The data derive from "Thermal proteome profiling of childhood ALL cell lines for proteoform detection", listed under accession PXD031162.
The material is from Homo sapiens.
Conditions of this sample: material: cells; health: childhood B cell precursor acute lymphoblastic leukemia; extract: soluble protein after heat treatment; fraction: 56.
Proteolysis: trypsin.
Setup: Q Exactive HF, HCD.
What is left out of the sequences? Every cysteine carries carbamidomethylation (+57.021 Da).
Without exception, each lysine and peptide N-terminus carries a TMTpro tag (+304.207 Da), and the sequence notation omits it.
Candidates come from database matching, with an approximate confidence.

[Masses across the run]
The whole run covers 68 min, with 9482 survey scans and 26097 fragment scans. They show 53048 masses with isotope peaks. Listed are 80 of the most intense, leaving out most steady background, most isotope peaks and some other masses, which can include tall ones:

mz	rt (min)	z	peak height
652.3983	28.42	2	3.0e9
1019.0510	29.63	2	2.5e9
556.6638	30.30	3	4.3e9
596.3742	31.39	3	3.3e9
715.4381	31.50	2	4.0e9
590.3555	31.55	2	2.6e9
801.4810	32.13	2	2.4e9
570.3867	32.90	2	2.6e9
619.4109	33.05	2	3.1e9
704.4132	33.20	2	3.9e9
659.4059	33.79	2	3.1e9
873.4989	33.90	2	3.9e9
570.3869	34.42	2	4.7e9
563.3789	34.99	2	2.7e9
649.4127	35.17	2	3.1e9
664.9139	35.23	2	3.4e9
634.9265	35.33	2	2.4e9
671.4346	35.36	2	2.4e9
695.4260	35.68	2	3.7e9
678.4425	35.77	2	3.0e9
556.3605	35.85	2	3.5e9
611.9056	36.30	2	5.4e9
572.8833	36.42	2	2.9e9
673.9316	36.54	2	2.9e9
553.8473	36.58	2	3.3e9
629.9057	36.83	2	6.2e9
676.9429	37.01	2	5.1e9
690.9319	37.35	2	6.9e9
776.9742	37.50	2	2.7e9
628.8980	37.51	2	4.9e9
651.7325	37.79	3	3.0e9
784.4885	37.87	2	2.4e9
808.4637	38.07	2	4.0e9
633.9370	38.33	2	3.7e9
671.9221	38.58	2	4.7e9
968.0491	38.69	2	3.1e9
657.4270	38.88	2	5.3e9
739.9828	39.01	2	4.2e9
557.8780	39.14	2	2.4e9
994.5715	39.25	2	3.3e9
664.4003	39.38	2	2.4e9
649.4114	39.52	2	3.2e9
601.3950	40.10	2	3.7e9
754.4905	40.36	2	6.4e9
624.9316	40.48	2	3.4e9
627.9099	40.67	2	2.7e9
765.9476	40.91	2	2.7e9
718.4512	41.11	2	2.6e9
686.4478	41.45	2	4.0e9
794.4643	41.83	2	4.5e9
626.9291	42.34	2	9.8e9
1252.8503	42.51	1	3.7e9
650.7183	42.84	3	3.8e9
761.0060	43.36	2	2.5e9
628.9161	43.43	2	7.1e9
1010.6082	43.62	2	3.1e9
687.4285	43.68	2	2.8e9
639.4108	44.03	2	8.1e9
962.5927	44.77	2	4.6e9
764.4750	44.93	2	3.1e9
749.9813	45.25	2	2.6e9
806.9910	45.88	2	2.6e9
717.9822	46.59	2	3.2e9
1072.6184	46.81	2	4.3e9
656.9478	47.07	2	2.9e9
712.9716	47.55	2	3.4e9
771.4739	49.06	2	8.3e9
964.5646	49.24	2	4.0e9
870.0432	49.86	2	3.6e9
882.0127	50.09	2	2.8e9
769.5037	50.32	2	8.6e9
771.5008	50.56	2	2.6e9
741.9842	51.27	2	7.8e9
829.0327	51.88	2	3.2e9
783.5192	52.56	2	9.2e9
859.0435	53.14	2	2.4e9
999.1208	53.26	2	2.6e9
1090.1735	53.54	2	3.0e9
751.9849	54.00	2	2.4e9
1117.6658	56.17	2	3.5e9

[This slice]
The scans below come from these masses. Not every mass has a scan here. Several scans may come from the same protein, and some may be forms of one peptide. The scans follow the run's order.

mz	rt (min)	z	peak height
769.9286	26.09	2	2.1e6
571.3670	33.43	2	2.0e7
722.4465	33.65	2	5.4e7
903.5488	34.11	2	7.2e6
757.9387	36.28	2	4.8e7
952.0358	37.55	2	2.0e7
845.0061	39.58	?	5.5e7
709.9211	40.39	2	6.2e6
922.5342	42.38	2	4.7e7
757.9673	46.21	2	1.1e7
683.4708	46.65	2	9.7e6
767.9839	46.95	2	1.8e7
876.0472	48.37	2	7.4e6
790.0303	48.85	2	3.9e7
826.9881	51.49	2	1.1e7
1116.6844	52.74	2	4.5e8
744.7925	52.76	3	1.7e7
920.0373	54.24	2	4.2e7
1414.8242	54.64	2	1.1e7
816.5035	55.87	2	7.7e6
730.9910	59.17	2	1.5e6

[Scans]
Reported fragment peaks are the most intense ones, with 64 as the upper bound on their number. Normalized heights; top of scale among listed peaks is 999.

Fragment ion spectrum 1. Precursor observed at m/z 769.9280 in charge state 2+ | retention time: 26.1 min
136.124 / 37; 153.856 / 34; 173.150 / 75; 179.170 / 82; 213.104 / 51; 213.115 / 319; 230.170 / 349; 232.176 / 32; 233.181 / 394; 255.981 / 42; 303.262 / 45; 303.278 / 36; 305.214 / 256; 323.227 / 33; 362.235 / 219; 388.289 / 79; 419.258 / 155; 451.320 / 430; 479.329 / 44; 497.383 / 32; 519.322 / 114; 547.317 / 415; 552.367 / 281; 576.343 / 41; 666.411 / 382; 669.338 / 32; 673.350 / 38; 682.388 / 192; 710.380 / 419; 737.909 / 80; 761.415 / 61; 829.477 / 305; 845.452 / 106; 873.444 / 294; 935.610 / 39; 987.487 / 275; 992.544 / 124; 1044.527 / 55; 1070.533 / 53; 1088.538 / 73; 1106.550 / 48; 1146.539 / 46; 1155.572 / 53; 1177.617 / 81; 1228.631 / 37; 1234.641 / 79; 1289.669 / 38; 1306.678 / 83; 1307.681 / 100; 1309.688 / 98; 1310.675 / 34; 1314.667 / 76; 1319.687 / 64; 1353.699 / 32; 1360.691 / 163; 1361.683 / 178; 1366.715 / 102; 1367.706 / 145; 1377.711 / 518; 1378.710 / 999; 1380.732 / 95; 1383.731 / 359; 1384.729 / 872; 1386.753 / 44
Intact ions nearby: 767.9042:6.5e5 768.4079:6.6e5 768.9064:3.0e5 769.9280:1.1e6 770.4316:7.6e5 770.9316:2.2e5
Best match: GGQYYNTK
Confidence in the match: 99%
Other possibilities: nothing close
Protein: G-patch domain and KOW motifs-containing protein (GPKOW, Q92917)
Peak annotations: y1 451.320, b4 710.380, b3 547.317, y3 666.411, y4 829.477, b5 873.444, y2 552.367, b6 987.487, whole tag 305.214, b1 362.235, a4 682.388, b2 419.258, y5 992.544, a3 519.322, a5 845.452, y7 1177.617, b7 1088.538, prec-NH3^2 761.415, b7-H2O 1070.533

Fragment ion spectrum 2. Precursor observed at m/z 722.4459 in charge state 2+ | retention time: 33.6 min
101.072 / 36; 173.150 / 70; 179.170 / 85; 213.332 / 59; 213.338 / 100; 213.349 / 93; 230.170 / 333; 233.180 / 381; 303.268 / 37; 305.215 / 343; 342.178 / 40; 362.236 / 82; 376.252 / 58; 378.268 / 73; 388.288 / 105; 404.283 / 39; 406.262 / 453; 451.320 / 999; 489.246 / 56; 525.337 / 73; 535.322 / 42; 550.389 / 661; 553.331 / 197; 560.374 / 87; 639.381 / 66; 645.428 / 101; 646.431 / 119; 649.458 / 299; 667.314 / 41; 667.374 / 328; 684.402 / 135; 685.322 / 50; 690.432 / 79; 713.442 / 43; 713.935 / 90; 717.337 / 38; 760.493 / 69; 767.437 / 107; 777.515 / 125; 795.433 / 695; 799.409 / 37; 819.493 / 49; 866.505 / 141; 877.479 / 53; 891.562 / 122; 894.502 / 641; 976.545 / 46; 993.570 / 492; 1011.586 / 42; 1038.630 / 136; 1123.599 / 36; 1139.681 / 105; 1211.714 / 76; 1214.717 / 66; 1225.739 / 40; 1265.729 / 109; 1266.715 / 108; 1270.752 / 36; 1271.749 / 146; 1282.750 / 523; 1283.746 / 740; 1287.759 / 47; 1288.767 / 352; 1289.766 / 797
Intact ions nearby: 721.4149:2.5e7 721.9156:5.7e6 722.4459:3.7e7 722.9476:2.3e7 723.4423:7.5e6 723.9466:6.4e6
Best match: TFNQVVK
Confidence in the match: 99%
Other possibilities: nothing close
Protein: G-patch domain and KOW motifs-containing protein (GPKOW, Q92917)
Peak annotations: y1 451.320, b4 795.433, y2 550.389, b5 894.502, b6 993.570, b1 406.262, whole tag 305.215, b3 667.374, y3 649.458, b2 553.331, a5 866.505, y6 1038.630, y4 777.515, y5 891.562, a4 767.437, prec-NH3^2 713.935, a1 378.268, a2 525.337, y4-NH3 760.493, a3 639.381, internal FNQV 489.246, b5-NH3 877.479, b6-NH3 976.545, prec-H2O^2 713.442, b2-H2O 535.322, internal NQV 342.178, imm(Q) 101.072

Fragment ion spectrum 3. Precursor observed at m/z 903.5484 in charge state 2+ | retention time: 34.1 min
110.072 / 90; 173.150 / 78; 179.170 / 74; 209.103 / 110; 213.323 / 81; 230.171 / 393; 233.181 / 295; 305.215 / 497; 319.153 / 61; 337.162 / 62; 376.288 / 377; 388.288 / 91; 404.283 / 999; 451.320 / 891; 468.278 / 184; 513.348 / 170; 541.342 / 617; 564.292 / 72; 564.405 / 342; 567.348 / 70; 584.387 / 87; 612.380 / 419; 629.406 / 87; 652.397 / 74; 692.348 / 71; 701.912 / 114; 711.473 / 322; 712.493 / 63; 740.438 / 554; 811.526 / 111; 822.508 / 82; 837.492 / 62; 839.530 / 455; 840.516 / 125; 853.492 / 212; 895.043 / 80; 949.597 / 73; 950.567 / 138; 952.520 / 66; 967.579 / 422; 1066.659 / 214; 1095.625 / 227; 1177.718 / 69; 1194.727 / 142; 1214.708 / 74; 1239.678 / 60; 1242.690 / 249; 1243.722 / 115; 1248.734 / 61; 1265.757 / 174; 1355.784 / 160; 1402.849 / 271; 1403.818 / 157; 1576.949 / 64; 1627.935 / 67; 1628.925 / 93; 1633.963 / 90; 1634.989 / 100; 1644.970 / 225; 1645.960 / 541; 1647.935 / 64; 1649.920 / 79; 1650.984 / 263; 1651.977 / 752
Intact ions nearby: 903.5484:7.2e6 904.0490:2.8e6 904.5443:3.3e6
Best match: VHAQVQQFLK
Confidence in the match: 99%
Other possibilities: nothing close
Protein: WASH complex subunit 5 (WASHC5, Q12768)
Peak annotations: b1 404.283, y1 451.320, b2 541.342, b4 740.438, whole tag 305.215, y4 839.530, b3 612.380, a1 376.288, y2 564.405, y3 711.473, b8 1242.690, b7 1095.625, y6 1066.659, y8 1265.757, a2 513.348, b9 1355.784, y7 1194.727, y5-NH3 950.567, y9^2 701.912, internal HA 209.103, imm(H) 110.072, a3 584.387, y4-NH3 822.508, prec-NH3^2 895.043, internal HAQ 337.162, y8-NH3 1248.734

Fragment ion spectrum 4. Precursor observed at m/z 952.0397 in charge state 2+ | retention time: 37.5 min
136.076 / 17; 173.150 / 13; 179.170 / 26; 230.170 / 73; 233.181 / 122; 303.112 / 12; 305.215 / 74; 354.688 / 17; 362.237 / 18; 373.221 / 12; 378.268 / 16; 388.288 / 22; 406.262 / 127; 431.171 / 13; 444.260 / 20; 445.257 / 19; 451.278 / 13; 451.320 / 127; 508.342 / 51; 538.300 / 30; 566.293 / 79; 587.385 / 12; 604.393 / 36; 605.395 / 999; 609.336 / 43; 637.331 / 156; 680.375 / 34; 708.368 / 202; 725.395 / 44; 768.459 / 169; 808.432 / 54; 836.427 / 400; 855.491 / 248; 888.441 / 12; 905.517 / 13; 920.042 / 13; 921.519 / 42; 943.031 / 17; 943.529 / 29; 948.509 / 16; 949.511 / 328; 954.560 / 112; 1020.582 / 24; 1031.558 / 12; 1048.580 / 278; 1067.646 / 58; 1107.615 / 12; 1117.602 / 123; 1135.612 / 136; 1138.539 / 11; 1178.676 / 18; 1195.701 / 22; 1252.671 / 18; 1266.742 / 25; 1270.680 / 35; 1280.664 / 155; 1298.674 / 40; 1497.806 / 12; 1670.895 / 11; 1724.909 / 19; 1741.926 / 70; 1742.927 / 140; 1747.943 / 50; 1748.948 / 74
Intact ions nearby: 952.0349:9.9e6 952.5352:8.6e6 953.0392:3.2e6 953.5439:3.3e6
Best match: TCAAQLVSYPGK
Confidence in the match: 99%
Other possibilities: nothing close
Protein: Nuclear cap-binding protein subunit 1 (NCBP1, Q09161)
Peak annotations: y3 605.395, b5 836.427, b6 949.511, b7 1048.580, y5 855.491, b4 708.368, y4 768.459, b3 637.331, b9-H2O 1280.664, b8 1135.612, y1 451.320, b1 406.262, b8-H2O 1117.602, y6 954.560, b2 566.293, whole tag 305.215, y7 1067.646, a5 808.432, y2 508.342, a3 609.336, a6 921.519, b9 1298.674, a9 1270.680, a4 680.375, a2 538.300, prec-NH3^2 943.529, y9 1266.742, a7 1020.582, y8 1195.701, y8-NH3 1178.676, imm(Y) 136.076, prec-H2O^2 943.031, a1 378.268, internal CAAQ 431.171, a8 1107.615, y3-H2O 587.385, b7-NH3 1031.558, internal CAA 303.112, y11 1497.806

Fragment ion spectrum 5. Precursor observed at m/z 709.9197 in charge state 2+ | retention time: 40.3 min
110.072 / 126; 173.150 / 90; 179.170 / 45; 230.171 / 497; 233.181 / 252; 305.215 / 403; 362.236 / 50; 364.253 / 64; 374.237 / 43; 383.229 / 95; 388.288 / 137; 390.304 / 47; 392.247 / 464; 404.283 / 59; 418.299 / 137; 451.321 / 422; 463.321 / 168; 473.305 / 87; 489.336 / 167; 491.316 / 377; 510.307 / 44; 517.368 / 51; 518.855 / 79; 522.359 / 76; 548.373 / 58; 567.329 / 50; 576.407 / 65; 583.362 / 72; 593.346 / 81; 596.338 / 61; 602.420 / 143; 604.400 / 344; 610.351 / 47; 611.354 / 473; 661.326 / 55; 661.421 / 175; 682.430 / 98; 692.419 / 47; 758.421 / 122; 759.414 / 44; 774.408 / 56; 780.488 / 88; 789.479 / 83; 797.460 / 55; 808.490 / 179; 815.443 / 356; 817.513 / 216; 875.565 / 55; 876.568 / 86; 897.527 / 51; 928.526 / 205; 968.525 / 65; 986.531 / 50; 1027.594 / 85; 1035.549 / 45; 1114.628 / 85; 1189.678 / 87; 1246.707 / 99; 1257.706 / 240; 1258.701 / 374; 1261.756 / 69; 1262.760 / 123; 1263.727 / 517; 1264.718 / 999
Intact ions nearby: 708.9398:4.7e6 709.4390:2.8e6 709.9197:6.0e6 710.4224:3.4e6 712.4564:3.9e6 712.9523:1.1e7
Best match: SVLGFCK
Confidence in the match: 99%
Other possibilities: nothing close
Protein: X-ray repair cross-complementing protein 5 (XRCC5, P13010)
Peak annotations: y2 611.354, b1 392.247, y1 451.321, whole tag 305.215, b2 491.316, y4 815.443, b3 604.400, y5 928.526, b5 808.490, b4 661.421, a2 463.321, y3 758.421, b2-H2O 473.305, y6 1027.594, a3 576.407, b6 968.525, a1 364.253

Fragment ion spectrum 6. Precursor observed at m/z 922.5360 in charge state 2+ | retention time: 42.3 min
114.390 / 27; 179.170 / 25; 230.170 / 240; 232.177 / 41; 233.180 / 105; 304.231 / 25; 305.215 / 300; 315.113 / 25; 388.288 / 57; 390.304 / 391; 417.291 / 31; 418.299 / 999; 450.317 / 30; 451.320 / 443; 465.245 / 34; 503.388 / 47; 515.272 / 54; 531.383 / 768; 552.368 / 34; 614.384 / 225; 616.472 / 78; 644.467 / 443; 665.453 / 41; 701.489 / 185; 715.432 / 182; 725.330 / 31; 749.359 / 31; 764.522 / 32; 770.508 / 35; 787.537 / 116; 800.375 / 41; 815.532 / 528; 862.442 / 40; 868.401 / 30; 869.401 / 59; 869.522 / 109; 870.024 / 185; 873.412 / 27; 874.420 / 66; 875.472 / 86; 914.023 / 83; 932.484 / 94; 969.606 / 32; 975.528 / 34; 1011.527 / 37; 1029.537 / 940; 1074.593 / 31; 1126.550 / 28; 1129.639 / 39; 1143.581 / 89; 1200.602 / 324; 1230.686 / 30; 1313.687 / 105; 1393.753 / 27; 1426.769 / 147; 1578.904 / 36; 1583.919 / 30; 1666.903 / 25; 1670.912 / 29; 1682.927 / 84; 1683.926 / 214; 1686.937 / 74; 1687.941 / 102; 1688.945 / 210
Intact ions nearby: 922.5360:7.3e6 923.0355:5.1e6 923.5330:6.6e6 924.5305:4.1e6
Best match: ILIGNPGCTYK
Confidence in the match: 99%
Other possibilities: nothing close
Protein: Alpha-ketoglutarate-dependent dioxygenase FTO (FTO, Q9C0B1)
Peak annotations: b1 418.299, y6 1029.537, b2 531.383, b5 815.532, y1 451.320, b3 644.467, a1 390.304, y8 1200.602, whole tag 305.215, y2 614.384, b4 701.489, y3 715.432, y10 1426.769, a5 787.537, y9 1313.687, y5 932.484, y7 1143.581, prec-NH3^2 914.023, a3 616.472, y6^2 515.272, a2 503.388, b8 1129.639, y6-H2O 1011.527, b7 969.606, b9 1230.686, y7-NH3 1126.550, b10 1393.753, internal PGC 315.113

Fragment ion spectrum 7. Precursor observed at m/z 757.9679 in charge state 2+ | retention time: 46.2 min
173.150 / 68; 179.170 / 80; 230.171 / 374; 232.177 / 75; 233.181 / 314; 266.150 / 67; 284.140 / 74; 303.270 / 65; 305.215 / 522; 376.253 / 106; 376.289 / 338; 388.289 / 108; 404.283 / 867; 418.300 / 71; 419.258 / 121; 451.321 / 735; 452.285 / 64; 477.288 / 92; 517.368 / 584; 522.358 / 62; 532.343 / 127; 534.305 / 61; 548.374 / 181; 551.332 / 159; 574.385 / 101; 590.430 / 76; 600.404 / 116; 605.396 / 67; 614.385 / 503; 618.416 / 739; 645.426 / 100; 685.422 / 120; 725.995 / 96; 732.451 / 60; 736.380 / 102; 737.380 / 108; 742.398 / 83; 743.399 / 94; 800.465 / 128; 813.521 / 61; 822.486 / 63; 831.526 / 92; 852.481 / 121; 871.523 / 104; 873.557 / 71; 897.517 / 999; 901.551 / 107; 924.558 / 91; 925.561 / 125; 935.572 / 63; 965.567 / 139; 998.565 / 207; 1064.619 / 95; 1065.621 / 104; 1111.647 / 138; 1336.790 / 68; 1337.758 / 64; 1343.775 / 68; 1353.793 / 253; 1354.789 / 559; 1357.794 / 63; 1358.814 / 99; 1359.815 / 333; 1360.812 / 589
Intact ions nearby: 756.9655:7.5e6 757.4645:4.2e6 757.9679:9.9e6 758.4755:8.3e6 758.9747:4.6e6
Best match: VLTPWYK
Confidence in the match: 99%
Other possibilities: nothing close
Protein: Nuclear cap-binding protein subunit 1 (NCBP1, Q09161)
Peak annotations: y4 897.517, b1 404.283, b3 618.416, y1 451.321, b2 517.368, whole tag 305.215, y2 614.385, a1 376.289, y5 998.565, y6 1111.647, y3 800.465, b3-H2O 600.404, b5 901.551, b6 isotope 1065.621, b6 1064.619, internal PW 284.140, a5 873.557

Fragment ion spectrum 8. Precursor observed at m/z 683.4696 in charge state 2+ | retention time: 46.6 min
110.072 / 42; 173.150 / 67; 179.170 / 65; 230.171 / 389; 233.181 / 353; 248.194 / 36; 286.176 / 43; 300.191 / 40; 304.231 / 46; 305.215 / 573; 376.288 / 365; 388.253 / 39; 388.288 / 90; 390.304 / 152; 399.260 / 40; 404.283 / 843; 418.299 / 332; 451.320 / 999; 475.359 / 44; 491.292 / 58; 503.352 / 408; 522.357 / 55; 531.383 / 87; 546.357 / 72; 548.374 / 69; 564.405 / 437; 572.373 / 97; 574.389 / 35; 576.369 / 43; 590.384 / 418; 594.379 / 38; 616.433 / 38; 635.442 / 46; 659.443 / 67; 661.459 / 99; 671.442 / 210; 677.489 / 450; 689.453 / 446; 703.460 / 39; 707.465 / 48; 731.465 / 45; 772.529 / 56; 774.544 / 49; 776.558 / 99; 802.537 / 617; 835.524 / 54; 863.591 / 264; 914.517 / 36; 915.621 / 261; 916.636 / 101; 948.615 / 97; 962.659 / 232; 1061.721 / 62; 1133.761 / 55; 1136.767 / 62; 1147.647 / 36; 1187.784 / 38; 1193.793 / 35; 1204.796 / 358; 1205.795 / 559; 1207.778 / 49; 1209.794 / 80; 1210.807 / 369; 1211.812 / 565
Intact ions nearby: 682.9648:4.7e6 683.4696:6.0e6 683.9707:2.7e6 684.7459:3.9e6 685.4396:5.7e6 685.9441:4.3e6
Best match: VVSVLIK
Confidence in the match: 99%
Other possibilities: nothing close
Protein: Protein MON2 homolog (MON2, Q7Z3U7)
Peak annotations: y1 451.320, b1 404.283, b5 802.537, whole tag 305.215, y3 677.489, b4 689.453, y2 564.405, b3 590.384, b2 503.352, a1 376.288, y5 863.591, b6 915.621, y6 962.659, b4-H2O 671.442, y4 776.558, a4 661.459, b3-H2O 572.373, a5 774.544, a2 475.359, internal VSV 286.176, internal SVL 300.191, internal VSVL 399.260

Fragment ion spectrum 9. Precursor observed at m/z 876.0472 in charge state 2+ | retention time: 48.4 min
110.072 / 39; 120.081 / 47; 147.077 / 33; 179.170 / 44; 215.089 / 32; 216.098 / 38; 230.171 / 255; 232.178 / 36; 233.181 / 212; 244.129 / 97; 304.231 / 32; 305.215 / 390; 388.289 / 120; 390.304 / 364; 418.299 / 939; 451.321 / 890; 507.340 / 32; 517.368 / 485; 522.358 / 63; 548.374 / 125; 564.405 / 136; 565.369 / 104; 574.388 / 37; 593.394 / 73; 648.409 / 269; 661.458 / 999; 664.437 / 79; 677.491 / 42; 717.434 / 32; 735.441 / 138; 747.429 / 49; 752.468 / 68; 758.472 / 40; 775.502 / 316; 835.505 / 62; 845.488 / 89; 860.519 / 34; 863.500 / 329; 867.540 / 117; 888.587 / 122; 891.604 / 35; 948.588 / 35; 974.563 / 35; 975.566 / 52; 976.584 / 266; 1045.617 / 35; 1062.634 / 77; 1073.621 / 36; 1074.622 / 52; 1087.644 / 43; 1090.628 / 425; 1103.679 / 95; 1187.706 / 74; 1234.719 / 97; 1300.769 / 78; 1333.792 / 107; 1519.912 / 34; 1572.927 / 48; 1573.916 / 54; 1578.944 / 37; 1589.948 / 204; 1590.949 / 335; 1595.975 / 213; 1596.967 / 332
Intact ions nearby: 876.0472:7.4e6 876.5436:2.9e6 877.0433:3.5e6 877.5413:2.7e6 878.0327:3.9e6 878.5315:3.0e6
Best match: IVMSQLNPLK
Confidence in the match: 90%
Other possibilities: nothing close
Protein: RNA polymerase I-specific transcription initiation factor RRN3 (RRN3, Q9NYV6) (or a close relative)
Peak annotations: y3 661.458, b1 418.299, y1 451.321, b2 517.368, b7 1090.628, whole tag 305.215, a1 390.304, b5 863.500, y4 775.502, b3 648.409, b6 976.584, b4 735.441, y2 564.405, y5 888.587, y9 1333.792, y8 1234.719, y7 1103.679, b5-H2O 845.488, b9 1300.769, a7 1062.634, a5 835.505, y4-NH3 758.472, internal SQ 216.098, a6 948.588, b4-H2O 717.434

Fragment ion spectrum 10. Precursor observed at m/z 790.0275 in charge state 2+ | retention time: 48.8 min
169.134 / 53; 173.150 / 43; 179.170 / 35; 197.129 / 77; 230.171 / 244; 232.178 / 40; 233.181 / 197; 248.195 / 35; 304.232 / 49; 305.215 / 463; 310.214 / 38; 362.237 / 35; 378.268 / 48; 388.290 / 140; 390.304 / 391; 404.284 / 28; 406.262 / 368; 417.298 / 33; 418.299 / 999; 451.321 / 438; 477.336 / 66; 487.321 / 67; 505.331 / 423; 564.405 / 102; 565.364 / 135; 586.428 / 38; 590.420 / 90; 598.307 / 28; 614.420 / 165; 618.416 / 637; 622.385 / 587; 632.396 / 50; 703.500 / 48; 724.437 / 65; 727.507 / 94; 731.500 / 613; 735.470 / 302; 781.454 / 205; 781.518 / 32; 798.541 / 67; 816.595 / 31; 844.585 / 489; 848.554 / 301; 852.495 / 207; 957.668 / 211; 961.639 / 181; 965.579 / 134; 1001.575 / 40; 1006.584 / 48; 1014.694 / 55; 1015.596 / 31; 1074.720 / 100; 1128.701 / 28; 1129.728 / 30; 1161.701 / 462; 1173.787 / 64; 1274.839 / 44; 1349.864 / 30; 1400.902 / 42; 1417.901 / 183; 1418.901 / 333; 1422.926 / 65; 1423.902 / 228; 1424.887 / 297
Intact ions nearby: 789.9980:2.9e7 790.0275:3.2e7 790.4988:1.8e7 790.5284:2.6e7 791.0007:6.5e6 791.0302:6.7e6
Best match: TVIILIGNK
Confidence in the match: 99%
Other possibilities: nothing close
Protein: Ras-related protein Rab-14 (RAB14, P61106)
Peak annotations: b3 618.416, b4 731.500, y3 622.385, b5 844.585, whole tag 305.215, y1 451.321, b2 505.331, b1 406.262, y4 735.470, y5 848.554, b6 957.668, y6 961.639, y2 565.364, y7 1074.720, a3 590.420, b2-H2O 487.321, a2 477.336, y8 1173.787, b7 1014.694, a4 703.500, a1 378.268, prec-NH3^2 781.518, a5 816.595

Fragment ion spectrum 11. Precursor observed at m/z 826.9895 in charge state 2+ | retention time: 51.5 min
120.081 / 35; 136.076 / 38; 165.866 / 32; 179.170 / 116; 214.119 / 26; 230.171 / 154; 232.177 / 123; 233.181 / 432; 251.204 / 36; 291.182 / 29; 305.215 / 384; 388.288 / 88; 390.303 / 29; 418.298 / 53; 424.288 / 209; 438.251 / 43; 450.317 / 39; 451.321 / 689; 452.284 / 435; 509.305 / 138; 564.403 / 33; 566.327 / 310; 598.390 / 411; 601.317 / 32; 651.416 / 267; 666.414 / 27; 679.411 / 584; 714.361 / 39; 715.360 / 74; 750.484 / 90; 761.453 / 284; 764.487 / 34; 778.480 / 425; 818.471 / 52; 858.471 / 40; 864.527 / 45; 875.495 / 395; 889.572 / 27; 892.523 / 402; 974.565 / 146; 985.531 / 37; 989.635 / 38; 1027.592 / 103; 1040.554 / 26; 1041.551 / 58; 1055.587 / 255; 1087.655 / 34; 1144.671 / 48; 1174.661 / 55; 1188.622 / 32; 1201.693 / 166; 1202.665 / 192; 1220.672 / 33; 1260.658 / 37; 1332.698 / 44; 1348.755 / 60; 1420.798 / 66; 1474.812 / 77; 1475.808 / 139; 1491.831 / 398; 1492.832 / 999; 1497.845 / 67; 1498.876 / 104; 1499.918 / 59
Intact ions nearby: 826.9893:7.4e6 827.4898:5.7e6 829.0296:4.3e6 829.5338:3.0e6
Best match: FGGLVNYFK
Confidence in the match: 99%
Other possibilities: nothing close
Protein: Synaptosomal-associated protein 29 (SNAP29, O95721)
Peak annotations: y1 451.321, b4 679.411, b1 452.284, b5 778.480, y2 598.390, b6 892.523, y4 875.495, whole tag 305.215, b3 566.327, y3 761.453, a4 651.416, b7 1055.587, a1 424.288, b8 1202.665, y8 1201.693, y5 974.565, b2 509.305, a7 1027.592, a5 750.484, a8 1174.661, prec-NH3^2 818.471, y7 1144.671, a6 864.527, y4^2 438.251, y4-NH3 858.471, imm(Y) 136.076, imm(F) 120.081, y6 1087.655, internal VN 214.119

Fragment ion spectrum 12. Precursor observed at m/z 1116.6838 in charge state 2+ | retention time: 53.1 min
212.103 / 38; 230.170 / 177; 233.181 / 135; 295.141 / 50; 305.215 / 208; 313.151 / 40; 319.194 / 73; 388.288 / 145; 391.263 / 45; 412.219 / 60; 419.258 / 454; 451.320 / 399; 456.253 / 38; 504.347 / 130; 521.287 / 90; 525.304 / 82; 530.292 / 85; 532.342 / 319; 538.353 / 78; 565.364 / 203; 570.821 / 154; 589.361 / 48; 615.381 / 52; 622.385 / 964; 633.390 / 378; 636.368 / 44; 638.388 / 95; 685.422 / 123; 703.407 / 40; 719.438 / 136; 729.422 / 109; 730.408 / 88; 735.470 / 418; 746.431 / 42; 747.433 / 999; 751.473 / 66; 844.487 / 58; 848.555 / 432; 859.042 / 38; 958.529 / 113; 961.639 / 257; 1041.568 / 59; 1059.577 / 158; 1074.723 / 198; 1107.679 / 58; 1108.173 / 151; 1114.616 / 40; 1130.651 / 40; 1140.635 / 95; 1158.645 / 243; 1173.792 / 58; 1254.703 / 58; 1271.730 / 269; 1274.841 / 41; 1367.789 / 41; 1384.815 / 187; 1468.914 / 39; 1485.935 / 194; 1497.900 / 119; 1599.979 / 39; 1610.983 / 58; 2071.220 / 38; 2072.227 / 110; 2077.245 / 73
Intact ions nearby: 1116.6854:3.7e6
Compared with scan 10, this peptide measures about 653.31 Da heavier. Recurring here: scan 10's y1, y2, y3, y4, y5, y6, y7 and y8. Moved by the same mass: that scan's b1 to 1059.577 (b7 here), b2 to 1158.645 (b8 here), b3 to 1271.730 (b9 here), b4 to 1384.815 (b10 here), b5 to 1497.900 (b11 here).
Best match: NLTNPNTVIILIGNK
Confidence in the match: 99%
Other possibilities: nothing close
Protein: Ras-related protein Rab-14 (RAB14, P61106)
Peak annotations: b4 747.433, y3 622.385, b1 419.258, y5 848.555, y4 735.470, y1 451.320, b3 633.390, b2 532.342, b9 1271.730, y6 961.639, b8 1158.645, whole tag 305.215, y2 565.364, y7 1074.723, y11 1485.935, b10 1384.815, b7 1059.577, prec-NH3^2 1108.173, a4 719.438, a2 504.347, b11 1497.900, b6 958.529, b4-H2O 729.422, b8-H2O 1140.635, internal PNTVII 638.388, b4-NH3 730.408, internal PNTVI 525.304, internal PNTV 412.219, b7-H2O 1041.568, y8 1173.792, b9-NH3 1254.703, b12 1610.983, b5 844.487, prec-H2O^2 1107.679, b3-H2O 615.381, internal TNP-H2O 295.141, a1 391.263, y9 1274.841, b10-NH3 1367.789, a8 1130.651, internal TNP 313.151, y12 1599.979, y11-NH3 1468.914, internal NP 212.103

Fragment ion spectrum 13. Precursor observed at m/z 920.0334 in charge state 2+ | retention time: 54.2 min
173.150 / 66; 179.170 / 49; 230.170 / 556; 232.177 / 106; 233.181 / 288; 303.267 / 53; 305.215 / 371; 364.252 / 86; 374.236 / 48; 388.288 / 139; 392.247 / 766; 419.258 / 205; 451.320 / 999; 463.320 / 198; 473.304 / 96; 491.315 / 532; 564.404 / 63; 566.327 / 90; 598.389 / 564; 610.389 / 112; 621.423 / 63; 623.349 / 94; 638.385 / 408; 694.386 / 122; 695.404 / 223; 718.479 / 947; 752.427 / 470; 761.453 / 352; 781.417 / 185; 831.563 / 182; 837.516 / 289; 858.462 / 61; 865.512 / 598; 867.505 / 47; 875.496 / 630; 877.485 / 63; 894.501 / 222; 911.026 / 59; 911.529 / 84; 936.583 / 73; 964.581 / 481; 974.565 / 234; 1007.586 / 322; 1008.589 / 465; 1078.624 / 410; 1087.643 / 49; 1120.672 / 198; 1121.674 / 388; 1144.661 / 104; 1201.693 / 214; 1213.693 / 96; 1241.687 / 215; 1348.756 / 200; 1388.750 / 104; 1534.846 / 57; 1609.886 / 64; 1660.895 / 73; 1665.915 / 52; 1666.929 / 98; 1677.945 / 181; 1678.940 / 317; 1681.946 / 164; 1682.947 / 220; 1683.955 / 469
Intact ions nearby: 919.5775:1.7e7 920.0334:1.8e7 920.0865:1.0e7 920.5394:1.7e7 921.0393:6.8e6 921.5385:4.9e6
Compared with scan 11, the neutral mass is about 186.09 Da heavier. The peaks in common include that scan's y1, y2, y3, y4, y5, y6, y7 and y8. Moved by the same mass: scan 11's b1 to 638.385 (b3 here), b2 to 695.404 (b4 here), b3 to 752.427 (b5 here), b4 to 865.512 (b6 here), b5 to 964.581 (b7 here).
Best match: SVFGGLVNYFK
Confidence in the match: 90%
Other possibilities: nothing close
Protein: Synaptosomal-associated protein 29 (SNAP29, O95721)
Peak annotations: y1 451.320, b1 392.247, y4 875.496, b6 865.512, y2 598.389, b2 491.315, b7 964.581, b5 752.427, b8 1078.624, b3 638.385, whole tag 305.215, y3 761.453, a6 837.516, y5 974.565, b4 695.404, b9 1241.687, y8 1201.693, y9 1348.756, a2 463.320, a3 610.389, b10 1388.750, y7 1144.661, b2-H2O 473.304, a9 1213.693, a1 364.252, prec-NH3^2 911.529, a7 936.583, y4-NH3 858.462, prec-H2O^2 911.026, y6 1087.643

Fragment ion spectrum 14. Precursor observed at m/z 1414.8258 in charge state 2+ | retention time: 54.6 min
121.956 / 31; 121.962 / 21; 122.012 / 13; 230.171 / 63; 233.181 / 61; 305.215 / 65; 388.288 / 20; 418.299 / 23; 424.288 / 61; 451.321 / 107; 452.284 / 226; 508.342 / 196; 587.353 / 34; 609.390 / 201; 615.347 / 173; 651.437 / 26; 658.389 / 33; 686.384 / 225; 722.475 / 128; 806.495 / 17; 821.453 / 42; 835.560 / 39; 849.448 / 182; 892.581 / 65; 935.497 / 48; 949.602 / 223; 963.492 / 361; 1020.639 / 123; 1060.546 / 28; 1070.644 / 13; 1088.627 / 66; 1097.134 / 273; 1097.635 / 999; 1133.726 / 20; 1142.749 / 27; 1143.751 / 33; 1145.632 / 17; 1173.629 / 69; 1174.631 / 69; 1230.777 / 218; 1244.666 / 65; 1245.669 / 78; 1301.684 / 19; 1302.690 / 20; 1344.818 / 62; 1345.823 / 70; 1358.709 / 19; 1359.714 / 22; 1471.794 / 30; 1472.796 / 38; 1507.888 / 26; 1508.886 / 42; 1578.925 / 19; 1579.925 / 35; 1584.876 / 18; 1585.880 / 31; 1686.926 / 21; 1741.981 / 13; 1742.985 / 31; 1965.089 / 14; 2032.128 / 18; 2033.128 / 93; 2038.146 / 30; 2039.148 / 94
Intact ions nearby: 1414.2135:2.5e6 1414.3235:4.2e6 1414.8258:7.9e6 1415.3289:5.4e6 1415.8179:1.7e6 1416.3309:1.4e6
Best match: LLSTSPM(ox)PTVSSYPPLAISLK via the M+2 peak
Confidence in the match: 65%
Other possibilities: something unlisted, probability 35%
Protein: Homeobox protein cut-like 1 (CUX1, P39880), if the peptide is right
Peak annotations: y1 451.321, whole tag 305.215, y5 835.560, y8 isotope 1143.751, y8 1142.749, y3 651.437, b1 418.299, b5 806.495

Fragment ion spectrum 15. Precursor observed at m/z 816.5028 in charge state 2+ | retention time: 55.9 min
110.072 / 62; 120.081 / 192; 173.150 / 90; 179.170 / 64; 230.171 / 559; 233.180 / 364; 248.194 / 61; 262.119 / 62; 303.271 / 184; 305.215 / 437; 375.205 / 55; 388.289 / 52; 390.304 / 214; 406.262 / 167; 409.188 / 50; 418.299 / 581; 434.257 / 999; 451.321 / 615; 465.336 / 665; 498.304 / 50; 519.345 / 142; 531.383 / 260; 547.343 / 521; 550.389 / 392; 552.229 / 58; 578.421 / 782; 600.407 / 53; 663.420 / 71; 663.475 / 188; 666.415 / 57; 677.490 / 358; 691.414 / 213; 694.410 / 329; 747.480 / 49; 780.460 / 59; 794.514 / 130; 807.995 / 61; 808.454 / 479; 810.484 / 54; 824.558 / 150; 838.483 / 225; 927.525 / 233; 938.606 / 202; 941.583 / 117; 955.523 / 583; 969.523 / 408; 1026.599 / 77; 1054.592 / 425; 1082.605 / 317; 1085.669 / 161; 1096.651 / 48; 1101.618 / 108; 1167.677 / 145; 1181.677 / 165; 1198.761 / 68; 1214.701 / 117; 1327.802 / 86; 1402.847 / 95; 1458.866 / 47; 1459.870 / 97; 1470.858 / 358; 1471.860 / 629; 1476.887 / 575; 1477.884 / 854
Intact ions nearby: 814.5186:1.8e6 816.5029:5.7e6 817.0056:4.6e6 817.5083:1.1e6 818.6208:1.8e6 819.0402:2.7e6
Best match: LLCFMIVK
Confidence in the match: 99%
Other possibilities: nothing close
Protein: WASH complex subunit 5 (WASHC5, Q12768)
Peak annotations: y1 451.321, b1 418.299, whole tag 305.215, b5 969.523, y2 550.389, b6 1082.605, b2 531.383, b4 838.483, a1 390.304, b3 691.414, imm(F) 120.081, y3 663.475, b7 1181.677, y4 794.514, y5 941.583, y7 1214.701, y6 1101.618, a3 663.420, internal LCFM 552.229, a4 810.484

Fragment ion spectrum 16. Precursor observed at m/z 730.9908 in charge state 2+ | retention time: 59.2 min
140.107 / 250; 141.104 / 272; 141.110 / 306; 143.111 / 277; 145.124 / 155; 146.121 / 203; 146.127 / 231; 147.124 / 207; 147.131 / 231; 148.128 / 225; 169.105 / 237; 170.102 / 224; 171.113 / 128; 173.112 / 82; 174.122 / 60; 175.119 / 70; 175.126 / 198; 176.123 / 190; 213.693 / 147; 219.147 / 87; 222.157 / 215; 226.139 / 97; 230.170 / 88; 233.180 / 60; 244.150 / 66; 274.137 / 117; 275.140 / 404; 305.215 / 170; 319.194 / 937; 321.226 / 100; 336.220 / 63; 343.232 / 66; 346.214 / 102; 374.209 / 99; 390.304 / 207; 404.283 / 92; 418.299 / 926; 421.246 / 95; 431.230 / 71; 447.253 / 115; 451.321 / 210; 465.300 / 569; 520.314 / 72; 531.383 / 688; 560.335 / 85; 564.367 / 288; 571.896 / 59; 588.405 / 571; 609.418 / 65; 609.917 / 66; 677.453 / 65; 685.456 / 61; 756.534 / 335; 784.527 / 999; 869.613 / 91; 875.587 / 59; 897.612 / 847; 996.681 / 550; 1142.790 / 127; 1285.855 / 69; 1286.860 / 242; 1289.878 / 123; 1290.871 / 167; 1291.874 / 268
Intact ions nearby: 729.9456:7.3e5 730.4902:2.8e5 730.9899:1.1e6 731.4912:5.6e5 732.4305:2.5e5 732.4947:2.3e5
Best match: no reliable match

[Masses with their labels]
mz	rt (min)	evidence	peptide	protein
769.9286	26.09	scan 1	GGQYYNTK	GPKOW
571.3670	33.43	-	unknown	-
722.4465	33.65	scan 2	TFNQVVK	GPKOW
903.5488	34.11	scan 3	VHAQVQQFLK	WASHC5
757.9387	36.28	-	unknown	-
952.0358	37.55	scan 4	TCAAQLVSYPGK	NCBP1
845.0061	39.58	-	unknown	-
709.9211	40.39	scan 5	SVLGFCK	XRCC5
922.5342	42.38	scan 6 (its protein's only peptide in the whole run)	ILIGNPGCTYK	FTO (rests on one peptide)
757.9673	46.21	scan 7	VLTPWYK	NCBP1
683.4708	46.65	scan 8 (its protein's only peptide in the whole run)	VVSVLIK	MON2 (rests on one peptide)
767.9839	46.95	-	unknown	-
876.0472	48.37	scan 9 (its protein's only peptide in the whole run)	IVMSQLNPLK	RRN3 (or a close relative) (rests on one peptide)
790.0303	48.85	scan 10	TVIILIGNK	RAB14
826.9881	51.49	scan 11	FGGLVNYFK	SNAP29
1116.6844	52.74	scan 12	NLTNPNTVIILIGNK	RAB14
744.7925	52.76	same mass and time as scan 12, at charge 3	NLTNPNTVIILIGNK	RAB14
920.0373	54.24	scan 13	SVFGGLVNYFK	SNAP29
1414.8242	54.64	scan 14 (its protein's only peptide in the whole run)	LLSTSPM(ox)PTVSSYPPLAISLK via the M+2 peak (uncertain)	CUX1, if the peptide is right (rests on one peptide)
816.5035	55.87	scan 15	LLCFMIVK	WASHC5
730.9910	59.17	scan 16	unknown	-

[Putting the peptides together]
- Scans 1 and 2: 2 peptides of G-patch domain and KOW motifs-containing protein (GPKOW, Q92917). These scans cover residues 186-192 and 373-380 of its 476 residues.
- Scans 3 and 15: 2 peptides of WASH complex subunit 5 (WASHC5, Q12768). These scans cover residues 337-346 and 879-886 of its 1159 residues.
- Scans 4 and 7: 2 peptides of Nuclear cap-binding protein subunit 1 (NCBP1, Q09161). These scans cover residues 331-342 and 735-741 of its 790 residues.
- Scans 10 and 12: 2 peptides of Ras-related protein Rab-14 (RAB14, P61106). These scans cover residues 111-125 of its 215 residues.
- Scans 11 and 13: 2 peptides of Synaptosomal-associated protein 29 (SNAP29, O95721). These scans cover residues 114-124 of its 258 residues.